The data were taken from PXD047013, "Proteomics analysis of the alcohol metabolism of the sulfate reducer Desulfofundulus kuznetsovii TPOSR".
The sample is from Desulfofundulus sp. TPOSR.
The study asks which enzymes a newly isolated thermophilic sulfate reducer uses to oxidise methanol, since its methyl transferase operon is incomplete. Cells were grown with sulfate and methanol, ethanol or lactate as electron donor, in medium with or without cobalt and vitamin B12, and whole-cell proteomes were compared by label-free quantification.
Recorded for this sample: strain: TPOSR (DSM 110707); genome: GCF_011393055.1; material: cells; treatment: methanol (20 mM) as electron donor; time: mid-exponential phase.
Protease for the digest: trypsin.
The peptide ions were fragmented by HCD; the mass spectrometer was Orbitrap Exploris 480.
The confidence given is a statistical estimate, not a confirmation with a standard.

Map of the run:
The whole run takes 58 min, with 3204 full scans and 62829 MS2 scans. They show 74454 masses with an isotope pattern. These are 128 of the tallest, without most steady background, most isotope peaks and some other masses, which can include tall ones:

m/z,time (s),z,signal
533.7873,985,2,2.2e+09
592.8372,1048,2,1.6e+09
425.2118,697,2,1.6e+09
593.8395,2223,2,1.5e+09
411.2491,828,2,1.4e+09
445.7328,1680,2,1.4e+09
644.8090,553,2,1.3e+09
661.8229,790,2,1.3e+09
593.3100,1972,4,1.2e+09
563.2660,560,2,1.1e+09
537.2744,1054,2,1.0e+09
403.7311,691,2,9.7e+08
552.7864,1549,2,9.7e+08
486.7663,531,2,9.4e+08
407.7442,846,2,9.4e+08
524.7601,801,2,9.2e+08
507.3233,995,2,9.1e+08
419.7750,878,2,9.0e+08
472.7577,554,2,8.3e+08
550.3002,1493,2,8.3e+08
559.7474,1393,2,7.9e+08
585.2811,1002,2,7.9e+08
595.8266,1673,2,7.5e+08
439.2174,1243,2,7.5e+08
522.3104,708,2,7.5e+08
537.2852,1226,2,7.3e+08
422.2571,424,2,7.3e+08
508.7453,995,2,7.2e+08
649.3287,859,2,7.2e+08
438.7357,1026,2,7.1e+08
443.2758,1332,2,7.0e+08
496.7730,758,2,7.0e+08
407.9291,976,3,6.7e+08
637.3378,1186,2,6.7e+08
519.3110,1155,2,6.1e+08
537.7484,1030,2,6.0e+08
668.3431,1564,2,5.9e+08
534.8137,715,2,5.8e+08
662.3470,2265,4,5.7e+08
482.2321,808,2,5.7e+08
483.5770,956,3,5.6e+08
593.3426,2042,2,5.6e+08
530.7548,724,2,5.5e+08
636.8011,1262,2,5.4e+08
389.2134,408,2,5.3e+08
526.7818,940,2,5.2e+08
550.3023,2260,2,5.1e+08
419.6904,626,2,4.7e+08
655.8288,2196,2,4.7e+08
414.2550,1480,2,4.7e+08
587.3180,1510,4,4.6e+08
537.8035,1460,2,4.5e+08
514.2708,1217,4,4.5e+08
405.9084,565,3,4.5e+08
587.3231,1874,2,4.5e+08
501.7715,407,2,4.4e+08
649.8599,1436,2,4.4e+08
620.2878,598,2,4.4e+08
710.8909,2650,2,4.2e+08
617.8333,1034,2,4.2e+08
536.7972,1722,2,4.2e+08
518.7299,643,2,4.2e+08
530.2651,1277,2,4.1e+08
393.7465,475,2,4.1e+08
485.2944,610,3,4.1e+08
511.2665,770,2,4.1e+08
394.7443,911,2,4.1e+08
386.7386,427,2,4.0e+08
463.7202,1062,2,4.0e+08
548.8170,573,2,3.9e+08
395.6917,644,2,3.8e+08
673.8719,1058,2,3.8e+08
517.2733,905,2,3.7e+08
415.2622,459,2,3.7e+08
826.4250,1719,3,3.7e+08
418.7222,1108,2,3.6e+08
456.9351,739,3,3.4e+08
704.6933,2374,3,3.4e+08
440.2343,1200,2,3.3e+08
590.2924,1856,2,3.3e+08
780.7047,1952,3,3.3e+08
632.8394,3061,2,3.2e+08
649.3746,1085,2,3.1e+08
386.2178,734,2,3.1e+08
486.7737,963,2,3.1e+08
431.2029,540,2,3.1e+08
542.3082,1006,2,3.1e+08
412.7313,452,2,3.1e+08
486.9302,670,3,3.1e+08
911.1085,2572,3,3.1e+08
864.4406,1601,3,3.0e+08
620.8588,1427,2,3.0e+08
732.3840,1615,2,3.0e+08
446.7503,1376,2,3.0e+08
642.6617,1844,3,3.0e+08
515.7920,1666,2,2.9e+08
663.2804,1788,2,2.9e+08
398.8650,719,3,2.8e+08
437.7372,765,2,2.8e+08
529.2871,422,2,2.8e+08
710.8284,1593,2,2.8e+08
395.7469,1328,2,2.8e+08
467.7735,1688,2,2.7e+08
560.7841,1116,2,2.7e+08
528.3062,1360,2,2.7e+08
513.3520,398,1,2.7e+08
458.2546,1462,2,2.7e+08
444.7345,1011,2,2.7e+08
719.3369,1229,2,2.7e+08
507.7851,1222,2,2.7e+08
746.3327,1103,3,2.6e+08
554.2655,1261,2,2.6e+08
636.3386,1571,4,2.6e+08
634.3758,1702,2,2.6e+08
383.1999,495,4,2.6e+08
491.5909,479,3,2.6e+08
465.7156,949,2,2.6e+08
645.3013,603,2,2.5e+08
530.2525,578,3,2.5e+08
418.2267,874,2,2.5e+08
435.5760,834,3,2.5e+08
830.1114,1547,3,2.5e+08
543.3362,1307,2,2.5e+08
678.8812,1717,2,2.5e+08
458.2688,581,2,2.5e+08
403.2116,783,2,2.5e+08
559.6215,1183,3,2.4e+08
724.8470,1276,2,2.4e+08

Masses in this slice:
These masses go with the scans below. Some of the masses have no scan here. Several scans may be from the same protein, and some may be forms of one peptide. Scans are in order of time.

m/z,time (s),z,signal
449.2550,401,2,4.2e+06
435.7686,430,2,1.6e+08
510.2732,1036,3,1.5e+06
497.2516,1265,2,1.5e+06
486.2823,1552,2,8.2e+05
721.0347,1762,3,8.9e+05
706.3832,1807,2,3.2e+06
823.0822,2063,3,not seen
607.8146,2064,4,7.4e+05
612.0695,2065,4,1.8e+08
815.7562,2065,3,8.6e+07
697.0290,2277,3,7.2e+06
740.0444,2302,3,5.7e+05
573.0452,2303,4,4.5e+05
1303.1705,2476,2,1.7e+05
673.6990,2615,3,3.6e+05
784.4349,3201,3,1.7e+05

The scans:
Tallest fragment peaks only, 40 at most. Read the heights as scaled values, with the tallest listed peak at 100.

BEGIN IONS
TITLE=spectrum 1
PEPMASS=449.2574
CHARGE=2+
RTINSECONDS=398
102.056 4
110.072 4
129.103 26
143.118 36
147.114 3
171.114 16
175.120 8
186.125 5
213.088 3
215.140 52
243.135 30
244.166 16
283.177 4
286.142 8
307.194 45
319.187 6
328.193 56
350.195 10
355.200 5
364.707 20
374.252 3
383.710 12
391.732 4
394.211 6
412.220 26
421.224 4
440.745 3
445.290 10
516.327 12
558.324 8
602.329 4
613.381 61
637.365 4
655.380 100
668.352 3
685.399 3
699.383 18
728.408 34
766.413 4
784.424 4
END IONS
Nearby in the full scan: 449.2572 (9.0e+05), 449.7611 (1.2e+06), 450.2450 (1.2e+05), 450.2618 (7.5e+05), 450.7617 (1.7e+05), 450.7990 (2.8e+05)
Possible identities:
1. IEPGKEPK (99%)
From: a variant or close relative of CO-methylating acetyl-CoA synthase (SAMN02745219_00980, A0A1M6DN89, Desulfofundulus thermosubterraneus)
What each peak is:
147.11 → y1
244.17 → y2
558.32 → y5
655.38 → y6
328.19 → y6^2+
784.42 → y7
243.14 → b2
129.10 → y1-H2O
355.20 → y3-H2O
637.37 → y6-H2O
319.19 → y6-H2O^2+
766.41 → y7-H2O
383.71 → y7-H2O^2+
215.14 → a2
440.75 → p-NH3^2+
186.13 → int. GK
283.18 → int. PGK
412.22 → int. EPGK
102.06 → imm(E)

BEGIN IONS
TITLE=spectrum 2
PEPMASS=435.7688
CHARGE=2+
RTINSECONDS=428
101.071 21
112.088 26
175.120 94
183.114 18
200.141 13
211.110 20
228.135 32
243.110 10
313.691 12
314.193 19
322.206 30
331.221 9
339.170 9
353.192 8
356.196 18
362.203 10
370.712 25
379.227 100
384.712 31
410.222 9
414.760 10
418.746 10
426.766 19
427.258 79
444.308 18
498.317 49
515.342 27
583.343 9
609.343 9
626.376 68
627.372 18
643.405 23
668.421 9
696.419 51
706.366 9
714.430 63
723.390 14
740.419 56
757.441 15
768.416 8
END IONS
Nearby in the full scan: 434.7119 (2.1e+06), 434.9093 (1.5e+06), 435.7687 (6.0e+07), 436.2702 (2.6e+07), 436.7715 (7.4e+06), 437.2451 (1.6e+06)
Possible identities:
1. LNQAIRR (99%)
From: CO-methylating acetyl-CoA synthase (SAMN02745219_00980, A0A1M6DN89, Desulfofundulus thermosubterraneus)
What each peak is:
175.12 → y1
331.22 → y2
444.31 → y3
515.34 → y4
643.41 → y5
322.21 → y5^2+
757.44 → y6
379.23 → y6^2+
228.14 → b2
356.20 → b3
696.42 → b6
314.19 → y2-NH3
498.32 → y4-NH3
626.38 → y5-NH3
313.69 → y5-NH3^2+
740.42 → y6-NH3
370.71 → y6-NH3^2+
211.11 → b2-NH3
339.17 → b3-NH3
200.14 → a2
668.42 → a6
426.77 → p-H2O^2+
427.26 → p-NH3^2+
243.11 → int. NQ
101.07 → imm(Q)
112.09 → imm(R-NH3)

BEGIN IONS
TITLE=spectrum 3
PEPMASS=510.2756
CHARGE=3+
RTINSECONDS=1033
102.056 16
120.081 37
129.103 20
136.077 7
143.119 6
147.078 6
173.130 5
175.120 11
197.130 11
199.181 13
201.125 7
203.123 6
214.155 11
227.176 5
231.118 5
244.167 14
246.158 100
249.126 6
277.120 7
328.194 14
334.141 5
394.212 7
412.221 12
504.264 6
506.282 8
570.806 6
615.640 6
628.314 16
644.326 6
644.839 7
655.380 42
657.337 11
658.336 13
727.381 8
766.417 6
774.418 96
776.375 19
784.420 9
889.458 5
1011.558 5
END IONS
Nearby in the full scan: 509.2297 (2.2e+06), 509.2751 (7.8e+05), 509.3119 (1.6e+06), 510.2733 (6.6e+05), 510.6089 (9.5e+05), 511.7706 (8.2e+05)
Possible identities:
1. QIFEGAVEPGKEPK (90%)
From: CO-methylating acetyl-CoA synthase (SAMN02745219_00980, A0A1M6DN89, Desulfofundulus thermosubterraneus)
What each peak is:
244.17 → y2
655.38 → y6
328.19 → y6^2+
784.42 → y7
1011.56 → y10
506.28 → y10^2+
570.81 → y11^2+
644.33 → y12^2+
129.10 → y1-H2O
766.42 → y7-H2O
628.31 → b6-H2O
727.38 → b7-H2O
214.16 → a2
504.26 → p-H2O^3+
334.14 → int. FEG
412.22 → int. EPGK
102.06 → imm(E)
120.08 → imm(F)

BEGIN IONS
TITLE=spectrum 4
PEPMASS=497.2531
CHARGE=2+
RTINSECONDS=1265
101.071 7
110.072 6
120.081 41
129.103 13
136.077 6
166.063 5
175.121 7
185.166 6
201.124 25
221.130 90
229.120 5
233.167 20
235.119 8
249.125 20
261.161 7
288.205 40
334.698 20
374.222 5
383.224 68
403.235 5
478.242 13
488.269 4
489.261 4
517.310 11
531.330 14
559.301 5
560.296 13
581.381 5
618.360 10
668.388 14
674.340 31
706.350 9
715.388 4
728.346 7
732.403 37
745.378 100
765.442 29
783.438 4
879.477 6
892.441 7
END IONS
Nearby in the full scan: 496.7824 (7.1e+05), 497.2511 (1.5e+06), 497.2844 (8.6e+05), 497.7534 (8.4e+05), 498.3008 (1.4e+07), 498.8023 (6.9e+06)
Possible identities:
1. TFANARQW (99%)
From: CO-methylating acetyl-CoA synthase (SAMN02745219_00980, A0A1M6DN89, Desulfofundulus thermosubterraneus)
What each peak is:
489.26 → y3
560.30 → y4
674.34 → y5
745.38 → y6
892.44 → y7
249.13 → b2
728.35 → y6-NH3
221.13 → a2
101.07 → imm(Q)
120.08 → imm(F)

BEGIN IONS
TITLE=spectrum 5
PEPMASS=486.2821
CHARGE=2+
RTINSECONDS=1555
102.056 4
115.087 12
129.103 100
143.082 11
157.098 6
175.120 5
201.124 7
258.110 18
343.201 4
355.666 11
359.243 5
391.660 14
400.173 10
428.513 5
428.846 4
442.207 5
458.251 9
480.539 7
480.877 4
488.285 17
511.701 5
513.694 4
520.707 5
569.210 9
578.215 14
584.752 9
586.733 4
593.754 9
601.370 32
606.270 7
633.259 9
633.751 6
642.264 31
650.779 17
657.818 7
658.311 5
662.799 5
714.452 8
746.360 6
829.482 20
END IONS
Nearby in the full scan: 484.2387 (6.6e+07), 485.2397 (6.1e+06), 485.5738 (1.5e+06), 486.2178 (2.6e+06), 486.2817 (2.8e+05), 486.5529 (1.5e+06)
Possible identities:
1. AADIIEAIR (99%)
From: CO-methylating acetyl-CoA synthase (SAMN02745219_00980, A0A1M6DN89, Desulfofundulus thermosubterraneus)
What each peak is:
175.12 → y1
359.24 → y3
488.29 → y4
601.37 → y5
714.45 → y6
829.48 → y7
143.08 → b2
258.11 → b3
115.09 → a2
102.06 → imm(E)

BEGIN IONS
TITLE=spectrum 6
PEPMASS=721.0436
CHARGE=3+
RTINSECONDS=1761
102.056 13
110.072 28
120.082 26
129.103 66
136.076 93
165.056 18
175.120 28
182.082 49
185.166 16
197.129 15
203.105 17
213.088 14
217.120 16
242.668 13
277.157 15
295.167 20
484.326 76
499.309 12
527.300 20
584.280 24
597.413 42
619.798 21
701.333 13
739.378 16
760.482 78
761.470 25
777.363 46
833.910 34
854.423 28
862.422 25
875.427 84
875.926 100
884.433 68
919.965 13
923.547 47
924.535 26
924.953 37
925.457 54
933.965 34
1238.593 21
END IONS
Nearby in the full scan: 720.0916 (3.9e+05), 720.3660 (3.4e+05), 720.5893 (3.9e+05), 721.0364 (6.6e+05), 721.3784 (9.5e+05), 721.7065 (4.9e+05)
Possible identities:
1. GKDHPVGYPDTAYYLPVIR (90%)
From: CO-methylating acetyl-CoA synthase (SAMN02745219_00980, A0A1M6DN89, Desulfofundulus thermosubterraneus)
What each peak is:
175.12 → y1
484.33 → y4
242.67 → y4^2+
597.41 → y5
760.48 → y6
923.55 → y7
854.42 → b8
584.28 → b11^2+
1238.59 → b12
619.80 → b12^2+
701.33 → b13^2+
110.07 → imm(H)
136.08 → imm(Y)

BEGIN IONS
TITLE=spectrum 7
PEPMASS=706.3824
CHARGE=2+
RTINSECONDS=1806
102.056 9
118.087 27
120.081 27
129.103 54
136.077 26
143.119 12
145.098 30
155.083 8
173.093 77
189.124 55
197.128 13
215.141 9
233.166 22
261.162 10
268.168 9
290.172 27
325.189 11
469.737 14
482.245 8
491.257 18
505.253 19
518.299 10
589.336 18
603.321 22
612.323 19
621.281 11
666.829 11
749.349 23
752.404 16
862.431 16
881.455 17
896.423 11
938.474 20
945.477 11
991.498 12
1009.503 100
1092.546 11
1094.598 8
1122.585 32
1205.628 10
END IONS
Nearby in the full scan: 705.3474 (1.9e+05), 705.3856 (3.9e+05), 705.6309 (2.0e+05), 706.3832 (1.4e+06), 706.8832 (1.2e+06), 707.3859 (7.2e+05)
Possible identities:
1. LFKEAYEGAITAV (99%)
From: CO-methylating acetyl-CoA synthase (SAMN02745219_00980, A0A1M6DN89, Desulfofundulus thermosubterraneus)
What each peak is:
118.09 → y1
189.12 → y2
290.17 → y3
261.16 → b2
518.30 → b4
589.34 → b5
752.40 → b6
881.46 → b7
938.47 → b8
469.74 → b8^2+
1009.50 → b9
505.25 → b9^2+
1122.59 → b10
612.32 → b11^2+
991.50 → b9-H2O
1205.63 → b11-H2O
603.32 → b11-H2O^2+
233.17 → a2
1094.60 → a10
145.10 → int. TA-CO
155.08 → int. TA-H2O
173.09 → int. TA
197.13 → int. IT-H2O
215.14 → int. IT
102.06 → imm(E)
120.08 → imm(F)
136.08 → imm(Y)

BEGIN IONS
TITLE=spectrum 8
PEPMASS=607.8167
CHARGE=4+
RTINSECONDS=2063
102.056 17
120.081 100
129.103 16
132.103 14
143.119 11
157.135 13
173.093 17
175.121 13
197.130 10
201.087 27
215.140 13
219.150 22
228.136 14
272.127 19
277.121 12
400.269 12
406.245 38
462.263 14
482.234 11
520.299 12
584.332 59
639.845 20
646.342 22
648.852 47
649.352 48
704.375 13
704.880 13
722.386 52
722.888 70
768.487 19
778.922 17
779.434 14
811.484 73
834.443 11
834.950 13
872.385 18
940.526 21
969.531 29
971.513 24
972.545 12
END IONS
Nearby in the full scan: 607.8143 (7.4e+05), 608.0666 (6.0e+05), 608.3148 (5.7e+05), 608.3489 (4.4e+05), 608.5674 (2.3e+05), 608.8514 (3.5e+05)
Possible identities:
1. AEAINFDQ[Ammonia-loss]IFEGAVEPGKEPKR (35%)
2. other (65%)
From: CO-methylating acetyl-CoA synthase (SAMN02745219_00980, A0A1M6DN89, Desulfofundulus thermosubterraneus), if the peptide is right
What each peak is:
175.12 → y1
400.27 → y3
811.48 → y7
406.25 → y7^2+
940.53 → y8
520.30 → y9^2+
584.33 → y11^2+
648.85 → y12^2+
722.39 → y13^2+
778.92 → y14^2+
834.44 → y15^2+
201.09 → b2
272.13 → b3
872.39 → b8
639.85 → y12-H2O^2+
173.09 → a2
228.14 → int. IN
277.12 → int. FE
102.06 → imm(E)
120.08 → imm(F)
649.35 → y12^2+ iso1
722.89 → y13^2+ iso1
834.95 → y15^2+ iso1

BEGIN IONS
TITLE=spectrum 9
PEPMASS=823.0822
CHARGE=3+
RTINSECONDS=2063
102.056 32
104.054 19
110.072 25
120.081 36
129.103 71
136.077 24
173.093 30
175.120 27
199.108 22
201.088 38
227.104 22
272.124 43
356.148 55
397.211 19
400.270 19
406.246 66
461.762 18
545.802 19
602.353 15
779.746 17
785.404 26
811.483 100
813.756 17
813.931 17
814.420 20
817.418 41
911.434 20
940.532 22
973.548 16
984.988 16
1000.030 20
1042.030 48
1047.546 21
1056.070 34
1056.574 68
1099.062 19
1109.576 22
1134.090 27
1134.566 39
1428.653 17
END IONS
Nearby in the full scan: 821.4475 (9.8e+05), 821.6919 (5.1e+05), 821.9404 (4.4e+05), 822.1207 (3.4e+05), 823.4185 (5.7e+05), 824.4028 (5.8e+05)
Possible identities:
1. AEAINFDQIFEGAVEPGKEPKR and a sodium ion in place of a proton (+21.982 Da), position not fixed by the fragments (40%)
2. other (60%)
From: CO-methylating acetyl-CoA synthase (SAMN02745219_00980, A0A1M6DN89, Desulfofundulus thermosubterraneus), if the peptide is right
What each peak is:
175.12 → y1
400.27 → y3
811.48 → y7
406.25 → y7^2+
940.53 → y8
984.99 → y17^2+
1042.03 → y18^2+
1134.09 → y20^2+
201.09 → b2
272.12 → b3
1428.65 → b13
461.76 → y8-H2O^2+
173.09 → a2
817.42 → p-NH3^3+
199.11 → int. EP-CO
227.10 → int. EP
397.21 → int. AVEP
102.06 → imm(E)
120.08 → imm(F)

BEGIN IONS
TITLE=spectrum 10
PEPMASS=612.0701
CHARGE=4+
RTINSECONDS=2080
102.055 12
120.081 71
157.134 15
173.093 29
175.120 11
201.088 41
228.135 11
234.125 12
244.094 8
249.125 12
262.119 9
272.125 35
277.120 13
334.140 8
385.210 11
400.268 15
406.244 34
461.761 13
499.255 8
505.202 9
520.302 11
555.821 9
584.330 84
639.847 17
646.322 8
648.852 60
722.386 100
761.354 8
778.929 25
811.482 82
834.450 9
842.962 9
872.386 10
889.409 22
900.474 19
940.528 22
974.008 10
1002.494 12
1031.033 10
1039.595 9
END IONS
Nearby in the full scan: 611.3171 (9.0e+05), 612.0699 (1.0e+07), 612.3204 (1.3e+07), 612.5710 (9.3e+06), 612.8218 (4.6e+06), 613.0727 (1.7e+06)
Possible identities:
1. AEAINFDQIFEGAVEPGKEPKR (99%)
From: CO-methylating acetyl-CoA synthase (SAMN02745219_00980, A0A1M6DN89, Desulfofundulus thermosubterraneus)
What each peak is:
175.12 → y1
400.27 → y3
811.48 → y7
406.24 → y7^2+
940.53 → y8
1039.60 → y9
520.30 → y9^2+
555.82 → y10^2+
584.33 → y11^2+
648.85 → y12^2+
722.39 → y13^2+
778.93 → y14^2+
842.96 → y15^2+
900.47 → y16^2+
974.01 → y17^2+
1031.03 → y18^2+
201.09 → b2
272.13 → b3
385.21 → b4
499.26 → b5
646.32 → b6
761.35 → b7
889.41 → b8
1002.49 → b9
461.76 → y8-H2O^2+
639.85 → y12-H2O^2+
834.45 → y15-NH3^2+
872.39 → b8-NH3
173.09 → a2
228.14 → int. IN
234.13 → int. NF-CO
244.09 → int. DQ
249.13 → int. FE-CO
262.12 → int. NF
277.12 → int. FE
334.14 → int. FEG
102.06 → imm(E)
120.08 → imm(F)

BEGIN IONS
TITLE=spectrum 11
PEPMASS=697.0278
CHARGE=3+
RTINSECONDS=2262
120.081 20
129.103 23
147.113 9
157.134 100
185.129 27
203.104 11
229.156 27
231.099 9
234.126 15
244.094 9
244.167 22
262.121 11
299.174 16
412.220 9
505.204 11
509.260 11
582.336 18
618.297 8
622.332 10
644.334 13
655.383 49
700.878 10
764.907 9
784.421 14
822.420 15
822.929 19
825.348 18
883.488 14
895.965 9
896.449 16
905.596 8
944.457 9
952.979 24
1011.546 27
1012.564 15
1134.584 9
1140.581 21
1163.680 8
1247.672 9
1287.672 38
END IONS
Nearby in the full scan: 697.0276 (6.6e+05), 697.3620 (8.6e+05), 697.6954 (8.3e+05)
Relative to scan 3, the neutral mass is about 560.26 Da heavier. Shared peaks include scan 3's y2, y6, y7, y10 and y12^2+.
Possible identities:
1. AINFDQIFEGAVEPGKEPK (99%)
From: CO-methylating acetyl-CoA synthase (SAMN02745219_00980, A0A1M6DN89, Desulfofundulus thermosubterraneus)
What each peak is:
147.11 → y1
244.17 → y2
655.38 → y6
784.42 → y7
883.49 → y8
1011.55 → y10
1140.58 → y11
1287.67 → y12
644.33 → y12^2+
700.88 → y13^2+
764.91 → y14^2+
822.42 → y15^2+
895.97 → y16^2+
952.98 → y17^2+
185.13 → b2
299.17 → b3
129.10 → y1-H2O
944.46 → y17-NH3^2+
157.13 → a2
234.13 → int. NF-CO
244.09 → int. DQ
262.12 → int. NF
412.22 → int. EPGK
505.20 → int. NFDQ
120.08 → imm(F)
822.93 → y15^2+ iso1

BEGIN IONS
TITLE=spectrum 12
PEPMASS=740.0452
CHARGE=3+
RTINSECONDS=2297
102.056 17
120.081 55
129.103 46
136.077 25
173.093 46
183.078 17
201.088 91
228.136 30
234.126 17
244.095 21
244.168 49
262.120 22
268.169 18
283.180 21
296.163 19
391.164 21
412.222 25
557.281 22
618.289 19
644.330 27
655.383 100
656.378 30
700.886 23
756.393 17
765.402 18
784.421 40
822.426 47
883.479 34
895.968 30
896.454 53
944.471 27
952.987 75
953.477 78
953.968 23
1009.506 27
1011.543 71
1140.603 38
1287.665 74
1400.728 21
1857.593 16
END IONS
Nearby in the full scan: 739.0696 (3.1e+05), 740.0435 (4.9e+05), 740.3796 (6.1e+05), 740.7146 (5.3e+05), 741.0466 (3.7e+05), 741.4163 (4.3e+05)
Compared with scan 11, the neutral mass is about 129.05 Da heavier. The peaks in common include scan 11's y10, y11, y12, y12^2+, y13^2+, y15^2+, y16^2+ and y17^2+.
Possible identities:
1. EAINFDQIFEGAVEPGKEPK (99%)
From: CO-methylating acetyl-CoA synthase (SAMN02745219_00980, A0A1M6DN89, Desulfofundulus thermosubterraneus)
What each peak is:
244.17 → y2
655.38 → y6
784.42 → y7
883.48 → y8
1011.54 → y10
1140.60 → y11
1287.67 → y12
644.33 → y12^2+
1400.73 → y13
700.89 → y13^2+
822.43 → y15^2+
895.97 → y16^2+
952.99 → y17^2+
1009.51 → y18^2+
201.09 → b2
129.10 → y1-H2O
756.39 → y14-NH3^2+
944.47 → y17-NH3^2+
183.08 → b2-H2O
296.16 → b3-H2O
557.28 → b5-H2O
102.06 → a1
173.09 → a2
228.14 → int. IN
234.13 → int. NF-CO
244.10 → int. DQ
262.12 → int. NF
283.18 → int. PGK
391.16 → int. FDQ
412.22 → int. EPGK
120.08 → imm(F)

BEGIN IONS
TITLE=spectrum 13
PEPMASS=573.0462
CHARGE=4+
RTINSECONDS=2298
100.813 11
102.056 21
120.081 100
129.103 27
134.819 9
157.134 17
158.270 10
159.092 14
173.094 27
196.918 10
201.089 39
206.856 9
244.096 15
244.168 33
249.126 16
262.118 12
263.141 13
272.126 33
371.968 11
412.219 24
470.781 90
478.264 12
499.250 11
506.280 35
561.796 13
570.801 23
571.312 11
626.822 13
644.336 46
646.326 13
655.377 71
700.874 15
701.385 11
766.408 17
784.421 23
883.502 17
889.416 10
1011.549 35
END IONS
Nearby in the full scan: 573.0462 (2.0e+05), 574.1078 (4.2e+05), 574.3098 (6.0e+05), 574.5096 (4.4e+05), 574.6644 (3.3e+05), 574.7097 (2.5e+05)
Against scan 12, the neutral mass is about 71.04 Da heavier. The two peak together, so the shorter may have broken off the longer in the ion source. Shared peaks include scan 12's y2, y6, y7, y10, y12^2+ and y13^2+. Shifted by that mass: scan 12's b2 to 272.13 (b3 here).
Possible identities:
1. AEAINFDQIFEGAVEPGKEPK (99%)
From: CO-methylating acetyl-CoA synthase (SAMN02745219_00980, A0A1M6DN89, Desulfofundulus thermosubterraneus)
What each peak is:
244.17 → y2
655.38 → y6
784.42 → y7
883.50 → y8
1011.55 → y10
506.28 → y10^2+
570.80 → y11^2+
644.34 → y12^2+
700.87 → y13^2+
201.09 → b2
272.13 → b3
499.25 → b5
646.33 → b6
889.42 → b8
129.10 → y1-H2O
766.41 → y7-H2O
561.80 → y11-H2O^2+
173.09 → a2
244.10 → int. DQ
262.12 → int. NF
412.22 → int. EPGK
102.06 → imm(E)
120.08 → imm(F)

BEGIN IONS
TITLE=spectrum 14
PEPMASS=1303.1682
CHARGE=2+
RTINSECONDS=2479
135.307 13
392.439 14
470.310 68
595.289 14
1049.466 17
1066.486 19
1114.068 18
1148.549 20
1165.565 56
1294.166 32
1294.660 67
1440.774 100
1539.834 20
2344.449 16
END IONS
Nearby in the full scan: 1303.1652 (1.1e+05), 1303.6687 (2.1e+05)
Possible identities:
1. QYSPENPLHVPPWTGFIGDPVVR (60%)
2. other (40%)
From: CO-methylating acetyl-CoA synthase (SAMN02745219_00980, A0A1M6DN89, Desulfofundulus thermosubterraneus), if the peptide is right
What each peak is:
470.31 → y4
1440.77 → y13
1539.83 → y14
1114.07 → y20^2+
1066.49 → b9
1165.57 → b10
1049.47 → b9-NH3
1148.55 → b10-NH3
1294.17 → p-H2O^2+
1294.66 → p-NH3^2+

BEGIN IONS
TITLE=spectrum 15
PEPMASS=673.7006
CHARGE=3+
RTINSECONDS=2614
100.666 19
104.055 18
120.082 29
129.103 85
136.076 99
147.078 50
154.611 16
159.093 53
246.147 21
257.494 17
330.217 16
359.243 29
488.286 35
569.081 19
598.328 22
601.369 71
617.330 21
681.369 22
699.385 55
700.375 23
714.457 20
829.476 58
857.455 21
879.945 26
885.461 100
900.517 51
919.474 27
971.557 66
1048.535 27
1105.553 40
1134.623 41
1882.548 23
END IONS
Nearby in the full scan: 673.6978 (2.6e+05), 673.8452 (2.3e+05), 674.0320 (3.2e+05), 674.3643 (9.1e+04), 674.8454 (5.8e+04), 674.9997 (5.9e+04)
Against scan 5, the neutral mass is about 1047.53 Da heavier. Shared peaks include scan 5's y3, y4, y5, y6 and y7.
Possible identities:
1. RLAGEATWYAADIIEAIR (99%)
From: a variant or close relative of CO-methylating acetyl-CoA synthase (SAMN02745219_00980, A0A1M6DN89, Desulfofundulus thermosubterraneus)
What each peak is:
359.24 → y3
488.29 → y4
601.37 → y5
714.46 → y6
829.48 → y7
900.52 → y8
971.56 → y9
1134.62 → y10
598.33 → b6
699.39 → b7
885.46 → b8
1048.54 → b9
681.37 → b7-H2O
136.08 → imm(Y)
159.09 → imm(W)

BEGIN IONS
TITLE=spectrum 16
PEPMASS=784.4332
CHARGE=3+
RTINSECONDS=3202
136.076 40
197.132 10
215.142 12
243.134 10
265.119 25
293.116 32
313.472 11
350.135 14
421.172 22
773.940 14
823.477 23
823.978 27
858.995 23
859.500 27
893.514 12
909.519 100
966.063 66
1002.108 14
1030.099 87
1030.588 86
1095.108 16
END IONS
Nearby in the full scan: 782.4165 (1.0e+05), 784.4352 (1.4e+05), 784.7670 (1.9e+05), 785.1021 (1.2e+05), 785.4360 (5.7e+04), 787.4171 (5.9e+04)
Possible identities:
1. YEGAITAVSYAEILLNQAIRR (90%)
From: CO-methylating acetyl-CoA synthase (SAMN02745219_00980, A0A1M6DN89, Desulfofundulus thermosubterraneus)
What each peak is:
773.94 → y13^2+
823.48 → y14^2+
859.00 → y15^2+
909.52 → y16^2+
966.06 → y17^2+
1030.10 → y19^2+
293.12 → b2
350.14 → b3
421.17 → b4
265.12 → a2
215.14 → int. IT
243.13 → int. EI
136.08 → imm(Y)
823.98 → y14^2+ iso1
859.50 → y15^2+ iso1

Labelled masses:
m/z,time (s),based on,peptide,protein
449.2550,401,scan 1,IEPGKEPK,a variant or close relative of CO-methylating acetyl-CoA synthase (A0A1M6DN89)
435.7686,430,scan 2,LNQAIRR,CO-methylating acetyl-CoA synthase (A0A1M6DN89)
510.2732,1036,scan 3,QIFEGAVEPGKEPK,CO-methylating acetyl-CoA synthase (A0A1M6DN89)
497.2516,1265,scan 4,TFANARQW,CO-methylating acetyl-CoA synthase (A0A1M6DN89)
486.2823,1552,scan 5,AADIIEAIR,CO-methylating acetyl-CoA synthase (A0A1M6DN89)
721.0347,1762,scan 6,GKDHPVGYPDTAYYLPVIR,CO-methylating acetyl-CoA synthase (A0A1M6DN89)
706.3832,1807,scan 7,LFKEAYEGAITAV,CO-methylating acetyl-CoA synthase (A0A1M6DN89)
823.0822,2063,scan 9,"AEAINFDQIFEGAVEPGKEPKR and a sodium ion in place of a proton (+21.982 Da), position not fixed by the fragments (only a guess)","CO-methylating acetyl-CoA synthase (A0A1M6DN89), if the peptide is right"
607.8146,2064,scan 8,AEAINFDQ[Ammonia-loss]IFEGAVEPGKEPKR (only a guess),"CO-methylating acetyl-CoA synthase (A0A1M6DN89), if the peptide is right"
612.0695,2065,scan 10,AEAINFDQIFEGAVEPGKEPKR,CO-methylating acetyl-CoA synthase (A0A1M6DN89)
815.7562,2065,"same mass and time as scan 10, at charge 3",AEAINFDQIFEGAVEPGKEPKR,CO-methylating acetyl-CoA synthase (A0A1M6DN89)
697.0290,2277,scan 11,AINFDQIFEGAVEPGKEPK,CO-methylating acetyl-CoA synthase (A0A1M6DN89)
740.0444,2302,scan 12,EAINFDQIFEGAVEPGKEPK,CO-methylating acetyl-CoA synthase (A0A1M6DN89)
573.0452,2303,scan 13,AEAINFDQIFEGAVEPGKEPK,CO-methylating acetyl-CoA synthase (A0A1M6DN89)
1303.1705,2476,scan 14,QYSPENPLHVPPWTGFIGDPVVR (uncertain),"CO-methylating acetyl-CoA synthase (A0A1M6DN89), if the peptide is right"
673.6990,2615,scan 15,RLAGEATWYAADIIEAIR,a variant or close relative of CO-methylating acetyl-CoA synthase (A0A1M6DN89)
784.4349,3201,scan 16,YEGAITAVSYAEILLNQAIRR,CO-methylating acetyl-CoA synthase (A0A1M6DN89)

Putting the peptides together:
- Scans 1, 2, 3, 4, 5, 6, 7, 10, 11, 12, 13, 15 and 16: 13 peptides of CO-methylating acetyl-CoA synthase (SAMN02745219_00980, A0A1M6DN89, Desulfofundulus thermosubterraneus) or of its close relatives. Scans 8, 9 and 14 may belong here too.